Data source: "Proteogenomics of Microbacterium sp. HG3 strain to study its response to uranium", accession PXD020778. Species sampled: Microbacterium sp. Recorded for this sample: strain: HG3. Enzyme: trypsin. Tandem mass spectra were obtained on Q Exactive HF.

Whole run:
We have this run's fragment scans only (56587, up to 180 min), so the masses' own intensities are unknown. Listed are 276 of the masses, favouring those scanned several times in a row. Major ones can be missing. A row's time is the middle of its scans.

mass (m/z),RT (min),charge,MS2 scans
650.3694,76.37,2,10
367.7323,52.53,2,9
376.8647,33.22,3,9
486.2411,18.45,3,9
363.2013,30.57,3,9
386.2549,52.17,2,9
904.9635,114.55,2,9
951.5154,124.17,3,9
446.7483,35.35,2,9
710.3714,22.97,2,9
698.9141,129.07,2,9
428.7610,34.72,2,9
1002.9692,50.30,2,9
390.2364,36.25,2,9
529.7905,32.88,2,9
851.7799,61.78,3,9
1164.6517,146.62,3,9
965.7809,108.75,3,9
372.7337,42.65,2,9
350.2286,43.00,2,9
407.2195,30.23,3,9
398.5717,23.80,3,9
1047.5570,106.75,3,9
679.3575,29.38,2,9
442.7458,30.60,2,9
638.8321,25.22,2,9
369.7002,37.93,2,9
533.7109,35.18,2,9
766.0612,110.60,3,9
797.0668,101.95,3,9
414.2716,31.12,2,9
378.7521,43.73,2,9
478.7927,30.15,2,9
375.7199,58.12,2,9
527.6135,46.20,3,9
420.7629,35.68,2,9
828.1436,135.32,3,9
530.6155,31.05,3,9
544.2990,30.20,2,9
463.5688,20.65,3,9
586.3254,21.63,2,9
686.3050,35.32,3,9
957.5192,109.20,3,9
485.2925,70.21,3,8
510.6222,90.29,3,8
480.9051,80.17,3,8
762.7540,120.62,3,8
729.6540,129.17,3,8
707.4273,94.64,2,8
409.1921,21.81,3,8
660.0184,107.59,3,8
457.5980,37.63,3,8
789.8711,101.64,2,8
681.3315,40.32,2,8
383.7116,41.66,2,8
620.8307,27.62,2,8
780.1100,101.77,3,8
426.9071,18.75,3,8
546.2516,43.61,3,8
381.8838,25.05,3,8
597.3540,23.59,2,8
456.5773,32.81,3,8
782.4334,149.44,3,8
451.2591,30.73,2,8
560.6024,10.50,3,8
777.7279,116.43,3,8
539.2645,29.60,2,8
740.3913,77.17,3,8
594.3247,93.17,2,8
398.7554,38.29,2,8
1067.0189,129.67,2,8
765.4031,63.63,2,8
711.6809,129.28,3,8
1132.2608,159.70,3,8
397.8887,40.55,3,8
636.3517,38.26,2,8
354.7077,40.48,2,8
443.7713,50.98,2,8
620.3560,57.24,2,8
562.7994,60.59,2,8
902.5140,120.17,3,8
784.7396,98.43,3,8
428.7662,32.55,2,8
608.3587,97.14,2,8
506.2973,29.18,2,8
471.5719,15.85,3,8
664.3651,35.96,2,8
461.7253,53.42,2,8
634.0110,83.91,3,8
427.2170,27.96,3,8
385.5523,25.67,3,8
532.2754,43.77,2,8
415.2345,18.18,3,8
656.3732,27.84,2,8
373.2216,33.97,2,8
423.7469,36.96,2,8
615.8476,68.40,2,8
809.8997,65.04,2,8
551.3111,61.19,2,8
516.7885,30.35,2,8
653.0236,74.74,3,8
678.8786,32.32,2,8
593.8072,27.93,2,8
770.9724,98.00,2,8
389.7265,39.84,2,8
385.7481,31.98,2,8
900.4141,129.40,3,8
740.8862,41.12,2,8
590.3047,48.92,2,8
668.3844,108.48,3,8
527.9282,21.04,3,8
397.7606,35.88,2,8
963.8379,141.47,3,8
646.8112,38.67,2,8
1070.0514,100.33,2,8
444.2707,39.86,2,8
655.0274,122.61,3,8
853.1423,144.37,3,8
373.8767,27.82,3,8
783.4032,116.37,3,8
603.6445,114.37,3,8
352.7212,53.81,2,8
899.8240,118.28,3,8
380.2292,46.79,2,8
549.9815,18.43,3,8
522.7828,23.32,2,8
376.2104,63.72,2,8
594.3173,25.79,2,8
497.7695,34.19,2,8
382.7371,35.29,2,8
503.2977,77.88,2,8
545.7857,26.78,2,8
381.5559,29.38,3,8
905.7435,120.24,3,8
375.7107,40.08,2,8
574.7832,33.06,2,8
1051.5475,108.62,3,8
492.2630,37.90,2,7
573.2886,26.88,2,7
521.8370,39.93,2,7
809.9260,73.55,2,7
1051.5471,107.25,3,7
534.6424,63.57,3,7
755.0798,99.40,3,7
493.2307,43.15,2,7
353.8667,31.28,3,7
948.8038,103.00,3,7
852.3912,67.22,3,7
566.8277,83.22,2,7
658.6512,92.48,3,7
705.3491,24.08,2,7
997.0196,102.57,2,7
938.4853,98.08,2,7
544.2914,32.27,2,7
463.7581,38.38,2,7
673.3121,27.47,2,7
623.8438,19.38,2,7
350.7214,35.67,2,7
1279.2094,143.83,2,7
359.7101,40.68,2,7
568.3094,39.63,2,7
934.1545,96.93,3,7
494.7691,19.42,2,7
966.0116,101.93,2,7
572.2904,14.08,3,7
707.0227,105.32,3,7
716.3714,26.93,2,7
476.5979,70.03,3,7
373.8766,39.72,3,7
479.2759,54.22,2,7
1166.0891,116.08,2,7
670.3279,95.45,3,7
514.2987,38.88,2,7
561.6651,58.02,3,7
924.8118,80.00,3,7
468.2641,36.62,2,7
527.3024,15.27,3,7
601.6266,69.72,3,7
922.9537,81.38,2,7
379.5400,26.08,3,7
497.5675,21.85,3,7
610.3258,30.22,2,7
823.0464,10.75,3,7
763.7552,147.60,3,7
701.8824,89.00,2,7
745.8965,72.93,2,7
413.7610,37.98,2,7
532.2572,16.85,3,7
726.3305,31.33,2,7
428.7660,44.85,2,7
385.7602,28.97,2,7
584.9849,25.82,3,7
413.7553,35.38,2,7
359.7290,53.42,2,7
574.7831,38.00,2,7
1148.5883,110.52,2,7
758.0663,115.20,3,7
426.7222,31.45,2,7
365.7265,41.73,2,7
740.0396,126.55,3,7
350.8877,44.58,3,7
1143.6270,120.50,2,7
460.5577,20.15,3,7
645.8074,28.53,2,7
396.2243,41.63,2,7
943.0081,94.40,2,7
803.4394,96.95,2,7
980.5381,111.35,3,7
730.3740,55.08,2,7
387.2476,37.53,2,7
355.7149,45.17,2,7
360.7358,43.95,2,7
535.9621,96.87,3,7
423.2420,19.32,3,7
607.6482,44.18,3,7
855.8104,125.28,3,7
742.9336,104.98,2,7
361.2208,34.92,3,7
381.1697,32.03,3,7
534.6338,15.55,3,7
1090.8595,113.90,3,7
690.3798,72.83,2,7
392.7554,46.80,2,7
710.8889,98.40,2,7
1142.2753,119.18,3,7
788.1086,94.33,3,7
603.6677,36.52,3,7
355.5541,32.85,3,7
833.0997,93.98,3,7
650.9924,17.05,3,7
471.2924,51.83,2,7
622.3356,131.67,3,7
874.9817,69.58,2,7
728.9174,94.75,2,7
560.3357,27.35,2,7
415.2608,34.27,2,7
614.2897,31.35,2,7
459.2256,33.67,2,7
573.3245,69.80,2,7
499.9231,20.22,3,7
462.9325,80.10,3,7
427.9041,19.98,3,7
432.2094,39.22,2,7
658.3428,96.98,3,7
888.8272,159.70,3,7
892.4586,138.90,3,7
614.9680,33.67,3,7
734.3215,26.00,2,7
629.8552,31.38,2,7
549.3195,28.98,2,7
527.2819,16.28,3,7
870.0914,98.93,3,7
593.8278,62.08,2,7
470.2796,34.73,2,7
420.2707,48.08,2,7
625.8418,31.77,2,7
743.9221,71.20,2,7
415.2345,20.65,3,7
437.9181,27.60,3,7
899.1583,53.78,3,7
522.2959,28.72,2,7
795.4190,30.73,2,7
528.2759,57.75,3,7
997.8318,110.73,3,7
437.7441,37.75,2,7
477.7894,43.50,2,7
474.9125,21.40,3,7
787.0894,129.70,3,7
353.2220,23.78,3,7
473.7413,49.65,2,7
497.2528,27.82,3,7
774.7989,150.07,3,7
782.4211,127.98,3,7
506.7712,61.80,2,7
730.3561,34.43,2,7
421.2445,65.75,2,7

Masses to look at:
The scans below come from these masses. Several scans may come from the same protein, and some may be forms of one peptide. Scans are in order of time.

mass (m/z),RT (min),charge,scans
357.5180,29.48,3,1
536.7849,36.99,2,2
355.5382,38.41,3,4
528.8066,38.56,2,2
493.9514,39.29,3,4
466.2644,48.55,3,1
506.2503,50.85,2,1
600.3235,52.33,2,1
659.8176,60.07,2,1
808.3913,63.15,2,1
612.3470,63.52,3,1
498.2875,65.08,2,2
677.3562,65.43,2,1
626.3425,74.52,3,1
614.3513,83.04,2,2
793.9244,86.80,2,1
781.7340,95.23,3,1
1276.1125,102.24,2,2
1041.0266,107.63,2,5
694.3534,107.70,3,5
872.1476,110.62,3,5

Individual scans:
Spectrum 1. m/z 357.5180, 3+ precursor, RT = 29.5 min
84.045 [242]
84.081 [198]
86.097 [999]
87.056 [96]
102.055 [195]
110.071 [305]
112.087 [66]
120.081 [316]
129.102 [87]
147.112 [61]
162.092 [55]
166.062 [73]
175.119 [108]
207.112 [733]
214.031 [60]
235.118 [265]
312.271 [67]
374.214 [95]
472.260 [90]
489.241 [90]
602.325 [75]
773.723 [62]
Best candidate: SFPHLDAAGR
Estimated probability: 90%
Explained peaks: y1 (175.119), y4 (374.214), y5 (489.241), y6 (602.325), a2 (207.112), int. PH (235.118), imm(L/I) (86.097), imm(H) (110.071), imm(R-NH3) (112.087), imm(F) (120.081)

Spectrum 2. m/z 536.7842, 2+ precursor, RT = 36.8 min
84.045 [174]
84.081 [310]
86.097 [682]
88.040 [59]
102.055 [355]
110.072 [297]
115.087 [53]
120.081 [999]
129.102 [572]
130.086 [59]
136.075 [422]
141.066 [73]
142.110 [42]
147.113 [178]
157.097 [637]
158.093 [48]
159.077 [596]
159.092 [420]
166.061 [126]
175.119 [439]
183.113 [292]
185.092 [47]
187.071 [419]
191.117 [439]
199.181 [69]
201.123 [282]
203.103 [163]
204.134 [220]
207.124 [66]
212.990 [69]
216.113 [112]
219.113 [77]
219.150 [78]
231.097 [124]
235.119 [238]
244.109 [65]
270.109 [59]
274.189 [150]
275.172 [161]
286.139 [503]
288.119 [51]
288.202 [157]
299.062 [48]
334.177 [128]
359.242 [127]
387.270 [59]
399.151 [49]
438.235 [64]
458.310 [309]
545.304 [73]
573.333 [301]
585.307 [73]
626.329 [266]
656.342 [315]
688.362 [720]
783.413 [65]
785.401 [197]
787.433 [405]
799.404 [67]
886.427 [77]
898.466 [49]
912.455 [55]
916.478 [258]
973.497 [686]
Best candidate: VGEVDDALVR
Estimated probability: 99%
Explained peaks: y1 (175.119), y2 (274.189), y3 (387.270), y4 (458.310), y5 (573.333), y6 (688.362), y7 (787.433), y8 (916.478), y9 (973.497), b2 (157.097), b3 (286.139), b9 (898.466), y1-NH3 (158.093), a2 (129.102), imm(E-H2O) (84.045), imm(L/I) (86.097), imm(D) (88.040), imm(E) (102.055)
Probable second peptide in the scan: DATEAFYAGK/2 at m/z 536.75, with y1 (147.113), b2 (187.071), y2 (204.134), y3 (275.172), b3 (288.119), y4 (438.235), y5 (585.307), y6 (656.342), y8 (886.427)

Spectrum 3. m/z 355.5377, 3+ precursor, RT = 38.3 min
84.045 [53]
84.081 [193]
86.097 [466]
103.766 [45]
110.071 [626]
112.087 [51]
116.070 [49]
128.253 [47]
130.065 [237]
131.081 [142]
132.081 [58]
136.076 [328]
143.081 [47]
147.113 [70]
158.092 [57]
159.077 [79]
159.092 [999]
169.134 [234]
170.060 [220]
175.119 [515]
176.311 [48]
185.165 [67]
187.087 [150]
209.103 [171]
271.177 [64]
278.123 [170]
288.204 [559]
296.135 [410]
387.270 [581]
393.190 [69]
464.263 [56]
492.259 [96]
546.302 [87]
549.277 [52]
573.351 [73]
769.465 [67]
Best candidate: SAHPVWVIR
Estimated probability: 99%
Explained peaks: y1 (175.119), y2 (288.204), y3 (387.270), y4 (573.351), y6 (769.465), b2 (159.077), b3 (296.135), b4 (393.190), b5 (492.259), y1-NH3 (158.092), y2-NH3 (271.177), b3-H2O (278.123), a2 (131.081), a5 (464.263), int. AH (209.103), imm(L/I) (86.097), imm(H) (110.071), imm(R-NH3) (112.087), imm(W) (159.092)

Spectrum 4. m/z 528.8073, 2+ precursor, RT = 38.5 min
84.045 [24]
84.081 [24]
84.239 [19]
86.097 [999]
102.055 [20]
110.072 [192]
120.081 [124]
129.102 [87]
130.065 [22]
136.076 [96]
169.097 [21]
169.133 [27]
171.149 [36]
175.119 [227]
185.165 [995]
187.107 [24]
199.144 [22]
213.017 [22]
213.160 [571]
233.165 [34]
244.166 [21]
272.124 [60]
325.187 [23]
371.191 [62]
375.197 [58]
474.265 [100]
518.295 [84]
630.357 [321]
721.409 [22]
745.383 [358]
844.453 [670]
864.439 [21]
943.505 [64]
Best candidate: IVVDGVVAER
Estimated probability: 99%
Explained peaks: y1 (175.119), y3 (375.197), y4 (474.265), y6 (630.357), y7 (745.383), y8 (844.453), b2 (213.160), a2 (185.165), int. VV-CO (171.149), int. VV (199.144), int. VDG (272.124), int. VVDG (371.191), imm(E-H2O) (84.045), imm(L/I) (86.097), imm(E) (102.055)

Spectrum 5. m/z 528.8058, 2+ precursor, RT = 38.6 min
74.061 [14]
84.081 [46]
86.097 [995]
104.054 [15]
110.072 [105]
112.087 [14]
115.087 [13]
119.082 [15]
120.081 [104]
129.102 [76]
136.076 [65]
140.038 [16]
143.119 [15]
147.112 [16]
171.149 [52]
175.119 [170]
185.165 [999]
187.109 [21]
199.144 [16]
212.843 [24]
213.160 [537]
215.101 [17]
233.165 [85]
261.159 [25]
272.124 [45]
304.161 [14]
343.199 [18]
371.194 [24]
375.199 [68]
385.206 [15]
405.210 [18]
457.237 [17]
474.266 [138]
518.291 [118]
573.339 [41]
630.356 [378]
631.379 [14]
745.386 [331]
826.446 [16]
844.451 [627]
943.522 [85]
The same precursor as scan 4 and at about the same time. Shared peaks include scan 4's b2, y1, y3, y4, y6, y7 and y8.
Best candidate: IVVDGVVAER
Estimated probability: 99%
Explained peaks: y1 (175.119), y2 (304.161), y3 (375.199), y4 (474.266), y5 (573.339), y6 (630.356), y7 (745.386), y8 (844.451), y9 (943.522), b2 (213.160), y4-NH3 (457.237), y8-H2O (826.446), a2 (185.165), int. VV-CO (171.149), int. VD-CO (187.109), int. VV (199.144), int. VD (215.101), int. VDG (272.124), int. VVDG (371.194), imm(L/I) (86.097), imm(R-NH3) (112.087)

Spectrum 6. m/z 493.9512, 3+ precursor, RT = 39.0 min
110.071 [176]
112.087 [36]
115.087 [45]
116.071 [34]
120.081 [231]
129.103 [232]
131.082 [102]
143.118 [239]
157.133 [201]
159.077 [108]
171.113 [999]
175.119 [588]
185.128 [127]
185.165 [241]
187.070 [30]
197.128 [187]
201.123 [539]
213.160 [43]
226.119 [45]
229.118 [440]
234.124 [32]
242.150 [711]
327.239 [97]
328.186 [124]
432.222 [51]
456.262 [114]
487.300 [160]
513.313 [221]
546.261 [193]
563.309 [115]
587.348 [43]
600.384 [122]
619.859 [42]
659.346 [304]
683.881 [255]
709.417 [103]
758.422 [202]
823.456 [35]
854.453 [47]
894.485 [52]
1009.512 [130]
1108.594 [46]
Best candidate: IGALVDANGRPQLR
Estimated probability: 99%
Explained peaks: y1 (175.119), y4 (513.313), y8++ (456.262), y10++ (563.309), y13++ (683.881), b2 (171.113), b3 (242.150), y6-NH3 (709.417), y7-NH3 (823.456), y8-NH3 (894.485), y9-NH3 (1009.512), y10-NH3 (1108.594), a2 (143.118), int. AL-CO (157.133), int. DA-CO (159.077), int. AL (185.128), int. LV-CO (185.165), int. DA (187.070), int. LV (213.160), int. PQ (226.119), imm(R-NH3) (112.087)
Probable second peptide in the scan: DLVLNAGER/2 at m/z 493.77, with b2 (229.118), b3 (328.186), y4 (432.222), y5 (546.261), y6 (659.346)

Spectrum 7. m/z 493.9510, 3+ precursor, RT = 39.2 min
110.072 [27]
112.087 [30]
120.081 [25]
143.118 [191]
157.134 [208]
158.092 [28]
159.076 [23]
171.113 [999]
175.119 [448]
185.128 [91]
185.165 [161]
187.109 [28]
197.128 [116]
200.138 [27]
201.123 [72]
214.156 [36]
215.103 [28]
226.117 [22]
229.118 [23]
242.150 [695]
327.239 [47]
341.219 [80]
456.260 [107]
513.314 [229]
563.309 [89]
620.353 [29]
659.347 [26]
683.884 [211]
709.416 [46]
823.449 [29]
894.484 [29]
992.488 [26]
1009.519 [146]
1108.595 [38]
Same precursor as scan 6 and at about the same time. Recurring here: scan 6's b2, b3, y1, y4, y8++, y10++ and y13++.
Best candidate: IGALVDANGRPQLR
Estimated probability: 99%
Explained peaks: y1 (175.119), y4 (513.314), y8++ (456.260), y10++ (563.309), y13++ (683.884), b2 (171.113), b3 (242.150), y1-NH3 (158.092), y6-NH3 (709.416), y7-NH3 (823.449), y8-NH3 (894.484), y9-NH3 (1009.519), y10-NH3 (1108.595), a2 (143.118), a3 (214.156), int. AL-CO (157.134), int. AL (185.128), int. VD-CO (187.109), int. VD (215.103), int. PQ (226.117), int. GALV (341.219), imm(R-NH3) (112.087)

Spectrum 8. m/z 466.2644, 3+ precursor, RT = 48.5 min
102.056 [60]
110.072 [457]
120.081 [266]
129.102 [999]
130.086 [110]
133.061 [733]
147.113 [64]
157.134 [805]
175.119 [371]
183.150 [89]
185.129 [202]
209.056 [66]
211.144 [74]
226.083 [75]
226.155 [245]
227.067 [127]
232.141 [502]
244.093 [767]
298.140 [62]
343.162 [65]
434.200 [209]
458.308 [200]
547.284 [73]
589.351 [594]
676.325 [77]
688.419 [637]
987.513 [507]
Best candidate: ALPKPLTELSDGR
Estimated probability: 99%
Explained peaks: y1 (175.119), y2 (232.141), y4 (434.200), y5 (547.284), y6 (676.325), y9 (987.513), b2 (185.129), a2 (157.134), imm(E) (102.056)

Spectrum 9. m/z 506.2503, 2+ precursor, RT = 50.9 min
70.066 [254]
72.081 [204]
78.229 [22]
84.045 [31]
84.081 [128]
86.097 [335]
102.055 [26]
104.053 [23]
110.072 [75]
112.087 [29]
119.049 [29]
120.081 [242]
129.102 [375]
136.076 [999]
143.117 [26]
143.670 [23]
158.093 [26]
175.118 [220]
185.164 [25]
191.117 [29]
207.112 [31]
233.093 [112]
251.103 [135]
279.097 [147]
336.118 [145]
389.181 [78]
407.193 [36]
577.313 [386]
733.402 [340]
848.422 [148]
Best candidate: YDGVASLMR
Estimated probability: 99%
Explained peaks: y1 (175.118), y5 (577.313), y7 (733.402), y8 (848.422), b2 (279.097), b3 (336.118), y1-NH3 (158.093), a2 (251.103), imm(V) (72.081), imm(L/I) (86.097), imm(M) (104.053), imm(R-NH3) (112.087), imm(Y) (136.076)

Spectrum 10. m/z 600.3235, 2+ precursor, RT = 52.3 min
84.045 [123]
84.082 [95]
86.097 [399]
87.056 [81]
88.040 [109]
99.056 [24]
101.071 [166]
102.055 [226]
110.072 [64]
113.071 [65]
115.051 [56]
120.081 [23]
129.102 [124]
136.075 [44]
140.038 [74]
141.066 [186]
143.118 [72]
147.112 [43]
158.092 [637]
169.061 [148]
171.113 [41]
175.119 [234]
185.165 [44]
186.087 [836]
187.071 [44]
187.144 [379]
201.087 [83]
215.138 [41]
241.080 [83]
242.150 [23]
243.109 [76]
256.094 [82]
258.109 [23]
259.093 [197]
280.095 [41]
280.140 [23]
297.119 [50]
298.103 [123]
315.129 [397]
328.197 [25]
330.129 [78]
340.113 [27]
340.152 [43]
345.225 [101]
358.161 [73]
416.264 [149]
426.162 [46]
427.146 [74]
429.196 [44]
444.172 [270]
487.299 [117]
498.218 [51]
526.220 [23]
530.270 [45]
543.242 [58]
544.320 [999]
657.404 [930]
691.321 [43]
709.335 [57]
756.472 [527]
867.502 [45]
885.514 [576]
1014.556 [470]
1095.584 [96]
Best candidate: NAEEVLGAAGIR
Estimated probability: 75%
Alternative assignments: NAEEVLGAAGLR (25%)
The I/L forms fit the peaks equally well.
Explained peaks, taking the likeliest candidate: y1 (175.119), y3 (345.225), y4 (416.264), y5 (487.299), y6 (544.320), y7 (657.404), y8 (756.472), y9 (885.514), y10 (1014.556), b2 (186.087), b3 (315.129), b4 (444.172), b5 (543.242), y3-NH3 (328.197), y9-H2O (867.502), b2-NH3 (169.061), b3-H2O (297.119), b3-NH3 (298.103), b4-H2O (426.162), b4-NH3 (427.146), b5-NH3 (526.220), a1 (87.056), a2 (158.092), int. LG-CO (143.118), int. LG (171.113), int. AE (201.087), int. EE-H2O (241.080), int. LGA (242.150), int. EE (259.093), int. AEE (330.129), int. EEV-H2O (340.152), int. EEV (358.161), int. AEEV (429.196), imm(E-H2O) (84.045), imm(L/I) (86.097), imm(E) (102.055)

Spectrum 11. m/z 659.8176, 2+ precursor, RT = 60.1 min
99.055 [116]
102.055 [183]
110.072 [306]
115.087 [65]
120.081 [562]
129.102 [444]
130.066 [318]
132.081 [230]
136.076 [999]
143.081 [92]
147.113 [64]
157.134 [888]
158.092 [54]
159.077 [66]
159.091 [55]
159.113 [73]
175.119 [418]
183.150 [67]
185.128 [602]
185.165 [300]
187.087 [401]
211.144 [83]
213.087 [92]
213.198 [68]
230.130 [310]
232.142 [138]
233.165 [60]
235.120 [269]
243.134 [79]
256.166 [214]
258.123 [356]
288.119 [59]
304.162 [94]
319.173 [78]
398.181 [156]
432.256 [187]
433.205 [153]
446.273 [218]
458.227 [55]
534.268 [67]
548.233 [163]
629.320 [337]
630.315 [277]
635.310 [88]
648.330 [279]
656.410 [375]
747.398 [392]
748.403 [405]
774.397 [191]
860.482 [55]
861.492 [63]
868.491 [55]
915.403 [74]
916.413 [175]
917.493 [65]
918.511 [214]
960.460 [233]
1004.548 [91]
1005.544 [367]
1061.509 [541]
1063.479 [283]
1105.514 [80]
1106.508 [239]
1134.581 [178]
Best candidate: AWTGELLDEER
Estimated probability: 99%
Explained peaks: y1 (175.119), y2 (304.162), y3 (433.205), y4 (548.233), y6 (774.397), y8 (960.460), y9 (1061.509), b2 (258.123), y1-NH3 (158.092), b4-H2O (398.181), a2 (230.130), imm(E) (102.055), imm(W) (159.091)

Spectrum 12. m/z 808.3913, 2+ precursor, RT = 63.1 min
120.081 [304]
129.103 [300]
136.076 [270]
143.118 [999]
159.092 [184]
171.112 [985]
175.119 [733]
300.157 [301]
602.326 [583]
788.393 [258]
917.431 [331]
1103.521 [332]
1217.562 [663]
Best candidate: GIEVNWEADGEIQR
Estimated probability: 99%
Explained peaks: y1 (175.119), y5 (602.326), y7 (788.393), y8 (917.431), y9 (1103.521), y10 (1217.562), b2 (171.112), b3 (300.157), a2 (143.118), imm(W) (159.092)

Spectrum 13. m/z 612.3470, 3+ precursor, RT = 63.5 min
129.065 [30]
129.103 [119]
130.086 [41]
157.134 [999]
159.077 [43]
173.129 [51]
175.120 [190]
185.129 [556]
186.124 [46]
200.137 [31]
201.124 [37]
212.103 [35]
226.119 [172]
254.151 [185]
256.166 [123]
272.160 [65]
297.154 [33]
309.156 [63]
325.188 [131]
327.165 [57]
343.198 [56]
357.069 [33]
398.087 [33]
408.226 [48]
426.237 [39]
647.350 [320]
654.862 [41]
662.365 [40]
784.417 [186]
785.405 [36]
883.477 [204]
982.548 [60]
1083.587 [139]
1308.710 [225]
Best candidate: AIASLAPQTVVHPVFER
Estimated probability: 99%
Explained peaks: y1 (175.120), y3++ (226.119), y5 (647.350), y6 (784.417), y7 (883.477), y8 (982.548), y9 (1083.587), y11 (1308.710), y11++ (654.862), b2 (185.129), b3 (256.166), b4 (343.198), b4-H2O (325.188), a2 (157.134), int. AS (159.077), int. SL-CO (173.129), int. SL (201.124), int. IAS-H2O (254.151), int. IAS (272.160), int. APQ (297.154), int. PQT-H2O (309.156), int. PQT (327.165), int. PQTV (426.237), int. PQTVVH (662.365)

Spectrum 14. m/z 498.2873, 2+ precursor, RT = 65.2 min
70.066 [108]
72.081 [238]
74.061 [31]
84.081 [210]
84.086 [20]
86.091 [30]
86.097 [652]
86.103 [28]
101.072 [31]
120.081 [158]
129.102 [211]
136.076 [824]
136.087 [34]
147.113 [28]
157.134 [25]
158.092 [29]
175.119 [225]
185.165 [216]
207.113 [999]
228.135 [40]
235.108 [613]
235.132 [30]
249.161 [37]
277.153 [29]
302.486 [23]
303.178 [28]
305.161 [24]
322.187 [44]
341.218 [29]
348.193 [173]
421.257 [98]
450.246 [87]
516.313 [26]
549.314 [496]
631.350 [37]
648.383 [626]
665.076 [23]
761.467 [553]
Best candidate: AYLVQVFR
Estimated probability: 99%
Explained peaks: y1 (175.119), y2 (322.187), y3 (421.257), y4 (549.314), y5 (648.383), y6 (761.467), b2 (235.108), b3 (348.193), y1-NH3 (158.092), y2-NH3 (305.161), a2 (207.113), int. VQ (228.135), int. YL-CO (249.161), int. YL (277.153), int. LVQ (341.218), imm(V) (72.081), imm(L/I) (86.097), imm(Q) (101.072), imm(F) (120.081), imm(Y) (136.076)

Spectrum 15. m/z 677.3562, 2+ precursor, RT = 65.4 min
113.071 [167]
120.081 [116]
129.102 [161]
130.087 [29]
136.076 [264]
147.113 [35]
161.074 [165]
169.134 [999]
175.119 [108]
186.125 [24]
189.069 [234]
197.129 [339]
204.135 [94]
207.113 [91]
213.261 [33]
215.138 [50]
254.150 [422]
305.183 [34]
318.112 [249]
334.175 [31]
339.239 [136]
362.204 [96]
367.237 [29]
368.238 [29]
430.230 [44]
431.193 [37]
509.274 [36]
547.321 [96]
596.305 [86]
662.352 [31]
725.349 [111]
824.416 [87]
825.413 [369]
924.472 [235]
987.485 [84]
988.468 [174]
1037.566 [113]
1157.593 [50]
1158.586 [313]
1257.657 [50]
Best candidate: PVGLYVESFGTGK
Estimated probability: 99%
Explained peaks: y1 (147.113), y2 (204.135), y3 (305.183), y4 (362.204), y5 (509.274), y6 (596.305), y7 (725.349), y8 (824.416), y9 (987.485), y11 (1157.593), b2 (197.129), b3 (254.150), b4 (367.237), y1-H2O (129.102), y1-NH3 (130.087), y2-H2O (186.125), a2 (169.134), a4 (339.239), int. GLY (334.175), imm(F) (120.081), imm(Y) (136.076)

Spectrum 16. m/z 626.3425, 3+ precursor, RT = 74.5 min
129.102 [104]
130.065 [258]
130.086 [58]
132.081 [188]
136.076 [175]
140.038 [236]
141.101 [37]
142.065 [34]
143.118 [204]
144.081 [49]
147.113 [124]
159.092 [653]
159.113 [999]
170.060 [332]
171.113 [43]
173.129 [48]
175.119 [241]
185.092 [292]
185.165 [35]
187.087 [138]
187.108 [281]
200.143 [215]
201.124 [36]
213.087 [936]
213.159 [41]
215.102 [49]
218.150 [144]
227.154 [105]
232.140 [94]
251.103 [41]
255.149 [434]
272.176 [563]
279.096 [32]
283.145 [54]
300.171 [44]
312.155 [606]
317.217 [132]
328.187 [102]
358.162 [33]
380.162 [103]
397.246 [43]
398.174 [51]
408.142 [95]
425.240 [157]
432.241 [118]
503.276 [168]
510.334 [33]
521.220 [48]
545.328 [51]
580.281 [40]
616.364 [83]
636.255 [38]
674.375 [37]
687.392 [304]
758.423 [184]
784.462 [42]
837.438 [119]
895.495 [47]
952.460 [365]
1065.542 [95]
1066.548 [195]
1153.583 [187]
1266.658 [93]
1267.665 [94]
Best candidate: SVPDVLLSGNHAAIAAWR
Estimated probability: 99%
Explained peaks: y1 (175.119), y3 (432.241), y4 (503.276), y5 (616.364), y6 (687.392), y7 (758.423), y8 (895.495), y10 (1066.548), y11 (1153.583), y12 (1266.658), b2 (187.108), y5-NH3++ (300.171), y16-NH3++ (837.438), a2 (159.113), int. VPD (312.155), int. DVL (328.187), int. PDVL (425.240), imm(W) (159.092), y12 M+1 (1267.665)

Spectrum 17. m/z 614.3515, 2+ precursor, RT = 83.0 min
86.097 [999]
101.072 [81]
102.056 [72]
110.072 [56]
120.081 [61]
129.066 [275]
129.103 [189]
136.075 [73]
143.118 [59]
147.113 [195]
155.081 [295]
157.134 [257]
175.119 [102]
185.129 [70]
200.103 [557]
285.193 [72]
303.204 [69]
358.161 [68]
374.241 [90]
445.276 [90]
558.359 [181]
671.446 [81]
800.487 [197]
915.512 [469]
Best candidate: AGALDELLAAGVK
Estimated probability: 99%
Explained peaks: y1 (147.113), y3 (303.204), y4 (374.241), y5 (445.276), y6 (558.359), y7 (671.446), y8 (800.487), y9 (915.512), b2 (129.066), b3 (200.103), y1-H2O (129.103), y3-H2O (285.193), a2 (101.072), int. AL-CO (157.134), int. AL (185.129), int. LDE (358.161), imm(L/I) (86.097), imm(E) (102.056)

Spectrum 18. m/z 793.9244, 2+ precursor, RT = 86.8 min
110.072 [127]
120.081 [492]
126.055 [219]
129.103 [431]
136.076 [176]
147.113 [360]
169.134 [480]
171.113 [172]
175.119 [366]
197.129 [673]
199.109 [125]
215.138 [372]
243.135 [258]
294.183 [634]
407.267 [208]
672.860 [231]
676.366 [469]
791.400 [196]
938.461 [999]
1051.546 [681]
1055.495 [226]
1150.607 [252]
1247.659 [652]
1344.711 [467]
Best candidate: LEPPVIFDTELASR
Estimated probability: 99%
Explained peaks: y1 (175.119), y6 (676.366), y7 (791.400), y8 (938.461), y9 (1051.546), y10 (1150.607), y11 (1247.659), y12 (1344.711), y12++ (672.860), b2 (243.135), a2 (215.138), int. PV-CO (169.134), int. PV (197.129), int. PPV (294.183), int. PPVI (407.267), imm(F) (120.081)

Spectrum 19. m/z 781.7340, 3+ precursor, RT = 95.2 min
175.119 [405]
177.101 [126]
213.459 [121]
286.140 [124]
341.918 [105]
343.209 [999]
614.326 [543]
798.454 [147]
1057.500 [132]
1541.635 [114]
Best candidate: DGLASKPAADMFAAGAAALGVDPAR
Estimated probability: 90%
Explained peaks: y1 (175.119), y3 (343.209), y6 (614.326), y8 (798.454), b3 (286.140), b11 (1057.500)

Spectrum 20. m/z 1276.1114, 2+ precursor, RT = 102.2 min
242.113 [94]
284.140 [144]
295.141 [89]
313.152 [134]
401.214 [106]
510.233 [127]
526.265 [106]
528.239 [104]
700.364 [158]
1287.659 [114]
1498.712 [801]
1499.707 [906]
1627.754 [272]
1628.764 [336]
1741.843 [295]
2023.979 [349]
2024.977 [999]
Best candidate: SGPASQPWLEPDVC[Carbamidomethyl]DVIGELPER
Estimated probability: 90%
Explained peaks: y3 (401.214), y6 (700.364), y13 (1498.712), y14 (1627.754), y17 (2023.979), b3 (242.113), b4 (313.152), b6 (528.239), b4-H2O (295.141), b6-H2O (510.233), int. PW (284.140), int. PWLE (526.265), y13 M+1 (1499.707), y14 M+1 (1628.764)

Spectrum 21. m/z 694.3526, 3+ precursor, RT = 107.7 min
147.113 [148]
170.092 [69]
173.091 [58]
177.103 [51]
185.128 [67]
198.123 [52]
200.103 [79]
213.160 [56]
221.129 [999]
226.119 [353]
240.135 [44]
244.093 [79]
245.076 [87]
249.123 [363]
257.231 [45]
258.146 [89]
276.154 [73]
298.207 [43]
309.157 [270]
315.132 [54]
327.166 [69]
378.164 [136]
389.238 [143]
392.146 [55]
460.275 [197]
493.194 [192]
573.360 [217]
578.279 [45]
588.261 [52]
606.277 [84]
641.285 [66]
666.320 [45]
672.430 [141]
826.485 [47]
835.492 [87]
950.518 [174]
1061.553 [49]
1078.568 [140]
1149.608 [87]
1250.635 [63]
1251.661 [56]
Best candidate: TFEDLPQTAQDYVLALEK
Estimated probability: 99%
Explained peaks: y1 (147.113), y2 (276.154), y3 (389.238), y4 (460.275), y5 (573.360), y6 (672.430), y7 (835.492), y8 (950.518), y9 (1078.568), y10 (1149.608), b2 (249.123), b3 (378.164), b4 (493.194), b5 (606.277), y2-H2O (258.146), y9-NH3 (1061.553), b5-H2O (588.261), a2 (221.129), a5 (578.279), int. TA (173.091), int. LA (185.128), int. PQ-CO (198.123), int. AQ (200.103), int. VL (213.160), int. PQ (226.119), int. QD (244.093), int. ED (245.076), int. PQT-H2O (309.157), int. AQD (315.132), int. PQT (327.166), int. FED (392.146), int. PQTAQD (641.285)

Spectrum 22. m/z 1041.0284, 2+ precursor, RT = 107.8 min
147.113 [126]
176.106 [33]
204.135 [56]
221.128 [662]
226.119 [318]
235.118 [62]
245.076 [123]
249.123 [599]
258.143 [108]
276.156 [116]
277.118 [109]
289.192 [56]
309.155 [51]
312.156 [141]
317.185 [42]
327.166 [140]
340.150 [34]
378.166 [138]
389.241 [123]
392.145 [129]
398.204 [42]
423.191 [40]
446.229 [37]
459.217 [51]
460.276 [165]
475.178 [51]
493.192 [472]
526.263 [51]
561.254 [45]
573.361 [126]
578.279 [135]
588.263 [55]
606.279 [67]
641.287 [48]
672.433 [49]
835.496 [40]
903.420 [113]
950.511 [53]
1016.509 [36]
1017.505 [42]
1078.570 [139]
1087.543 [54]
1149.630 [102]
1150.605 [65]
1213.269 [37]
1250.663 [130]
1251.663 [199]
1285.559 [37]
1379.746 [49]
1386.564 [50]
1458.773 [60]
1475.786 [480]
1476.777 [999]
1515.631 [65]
The same neutral mass as scan 21, in a different charge state and at about the same time. Shared peaks include scan 21's y3, y4, y5, y6, y7, y8, y9 and y10.
Best candidate: TFEDLPQTAQDYVLALEK
Estimated probability: 99%
Explained peaks: y1 (147.113), y2 (276.156), y3 (389.241), y4 (460.276), y5 (573.361), y6 (672.433), y7 (835.496), y8 (950.511), y9 (1078.570), y10 (1149.630), y11 (1250.663), y13 (1475.786), b2 (249.123), b3 (378.166), b4 (493.192), b5 (606.279), y2-H2O (258.143), y13-NH3 (1458.773), b4-H2O (475.178), b5-H2O (588.263), a2 (221.128), a5 (578.279), int. PQ (226.119), int. ED (245.076), int. FE (277.118), int. PQT-H2O (309.155), int. PQT (327.166), int. FED (392.145), int. PQTA (398.204), int. PQTAQ (526.263), int. PQTAQD (641.287), y11 M+1 (1251.663)

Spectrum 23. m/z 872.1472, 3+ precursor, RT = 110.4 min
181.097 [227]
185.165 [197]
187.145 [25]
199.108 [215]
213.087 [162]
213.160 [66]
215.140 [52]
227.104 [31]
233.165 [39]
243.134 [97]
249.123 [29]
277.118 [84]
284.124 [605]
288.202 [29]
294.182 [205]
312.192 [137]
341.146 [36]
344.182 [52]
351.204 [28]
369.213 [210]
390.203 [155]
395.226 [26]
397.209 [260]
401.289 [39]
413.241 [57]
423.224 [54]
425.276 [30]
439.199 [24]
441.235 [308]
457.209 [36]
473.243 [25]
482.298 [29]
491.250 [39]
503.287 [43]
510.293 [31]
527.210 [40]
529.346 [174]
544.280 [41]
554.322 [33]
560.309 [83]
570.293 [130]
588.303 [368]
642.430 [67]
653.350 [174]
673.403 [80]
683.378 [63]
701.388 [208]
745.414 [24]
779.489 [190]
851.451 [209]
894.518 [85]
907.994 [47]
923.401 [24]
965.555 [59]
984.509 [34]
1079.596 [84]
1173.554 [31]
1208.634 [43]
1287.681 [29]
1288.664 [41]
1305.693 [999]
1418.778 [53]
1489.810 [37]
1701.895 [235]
Best candidate: LVPTLEFIPDALPENADHIGALLR
Estimated probability: 99%
Explained peaks: y2 (288.202), y3 (401.289), y5 (529.346), y6 (642.430), y7 (779.489), y8 (894.518), y9 (965.555), y10 (1079.596), y11 (1208.634), y12 (1305.693), y12++ (653.350), y13 (1418.778), y14 (1489.810), y14++ (745.414), y16 (1701.895), y16++ (851.451), y17++ (907.994), b2 (213.160), y12-H2O (1287.681), y12-NH3 (1288.664), a2 (185.165), int. PT-H2O (181.097), int. TL-CO (187.145), int. PT (199.108), int. PD (213.087), int. TL (215.140), int. PE (227.104), int. LE (243.134), int. EF-CO (249.123), int. EF (277.118), int. PDA (284.124), int. PTL-H2O (294.182), int. PTL (312.192), int. PEN (341.146), int. TLE (344.182), int. LEF (390.203), int. IPDA (397.209), int. PTLE (441.235), int. FIPD (473.243), int. TLEF (491.250), int. LEFI (503.287), int. PENAD (527.210), int. PTLEF (588.303), int. PTLEFI (701.388)

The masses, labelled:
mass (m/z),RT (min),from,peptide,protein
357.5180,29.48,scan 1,SFPHLDAAGR,-
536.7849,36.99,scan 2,VGEVDDALVR,-
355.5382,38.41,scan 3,SAHPVWVIR,-
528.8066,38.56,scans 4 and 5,IVVDGVVAER,HAD-IA family hydrolase (A0ACD4B438)
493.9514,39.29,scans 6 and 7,IGALVDANGRPQLR,-
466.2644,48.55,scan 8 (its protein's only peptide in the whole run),ALPKPLTELSDGR,NTP transferase domain-containing protein (A0AAJ5VD93) (rests on one peptide)
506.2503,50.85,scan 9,YDGVASLMR,HAD-IA family hydrolase (A0ACD4B438)
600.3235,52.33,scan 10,NAEEVLGAAGIR (I or L uncertain),HAD-IA family hydrolase (A0ACD4B438)
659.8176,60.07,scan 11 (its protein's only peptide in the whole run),AWTGELLDEER,msrB (rests on one peptide)
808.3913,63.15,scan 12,GIEVNWEADGEIQR,-
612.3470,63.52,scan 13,AIASLAPQTVVHPVFER,-
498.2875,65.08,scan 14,AYLVQVFR,HRDC domain-containing protein (A0AAJ5VE20)
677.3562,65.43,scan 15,PVGLYVESFGTGK,metK
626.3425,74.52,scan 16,SVPDVLLSGNHAAIAAWR,-
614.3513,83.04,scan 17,AGALDELLAAGVK,-
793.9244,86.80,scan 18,LEPPVIFDTELASR,HRDC domain-containing protein (A0AAJ5VE20)
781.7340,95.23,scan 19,DGLASKPAADMFAAGAAALGVDPAR,HAD-IA family hydrolase (A0ACD4B438)
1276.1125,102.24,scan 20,SGPASQPWLEPDVC[Carbamidomethyl]DVIGELPER,-
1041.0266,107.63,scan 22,TFEDLPQTAQDYVLALEK,-
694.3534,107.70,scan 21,TFEDLPQTAQDYVLALEK,-
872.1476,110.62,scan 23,LVPTLEFIPDALPENADHIGALLR,rbfA

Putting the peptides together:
- Scans 4, 5, 9, 10 and 19: 4 peptides of HAD-IA family hydrolase (NMQ05_13990, A0ACD4B438, Microbacterium maritypicum). These scans cover residues 65-73, 141-152 and 157-191 of its 252 residues.
- Scans 14 and 18: 2 peptides of HRDC domain-containing protein (PWF71_07785, A0AAJ5VE20, Microbacterium maritypicum). These scans cover residues 43-50 and 95-108 of its 397 residues.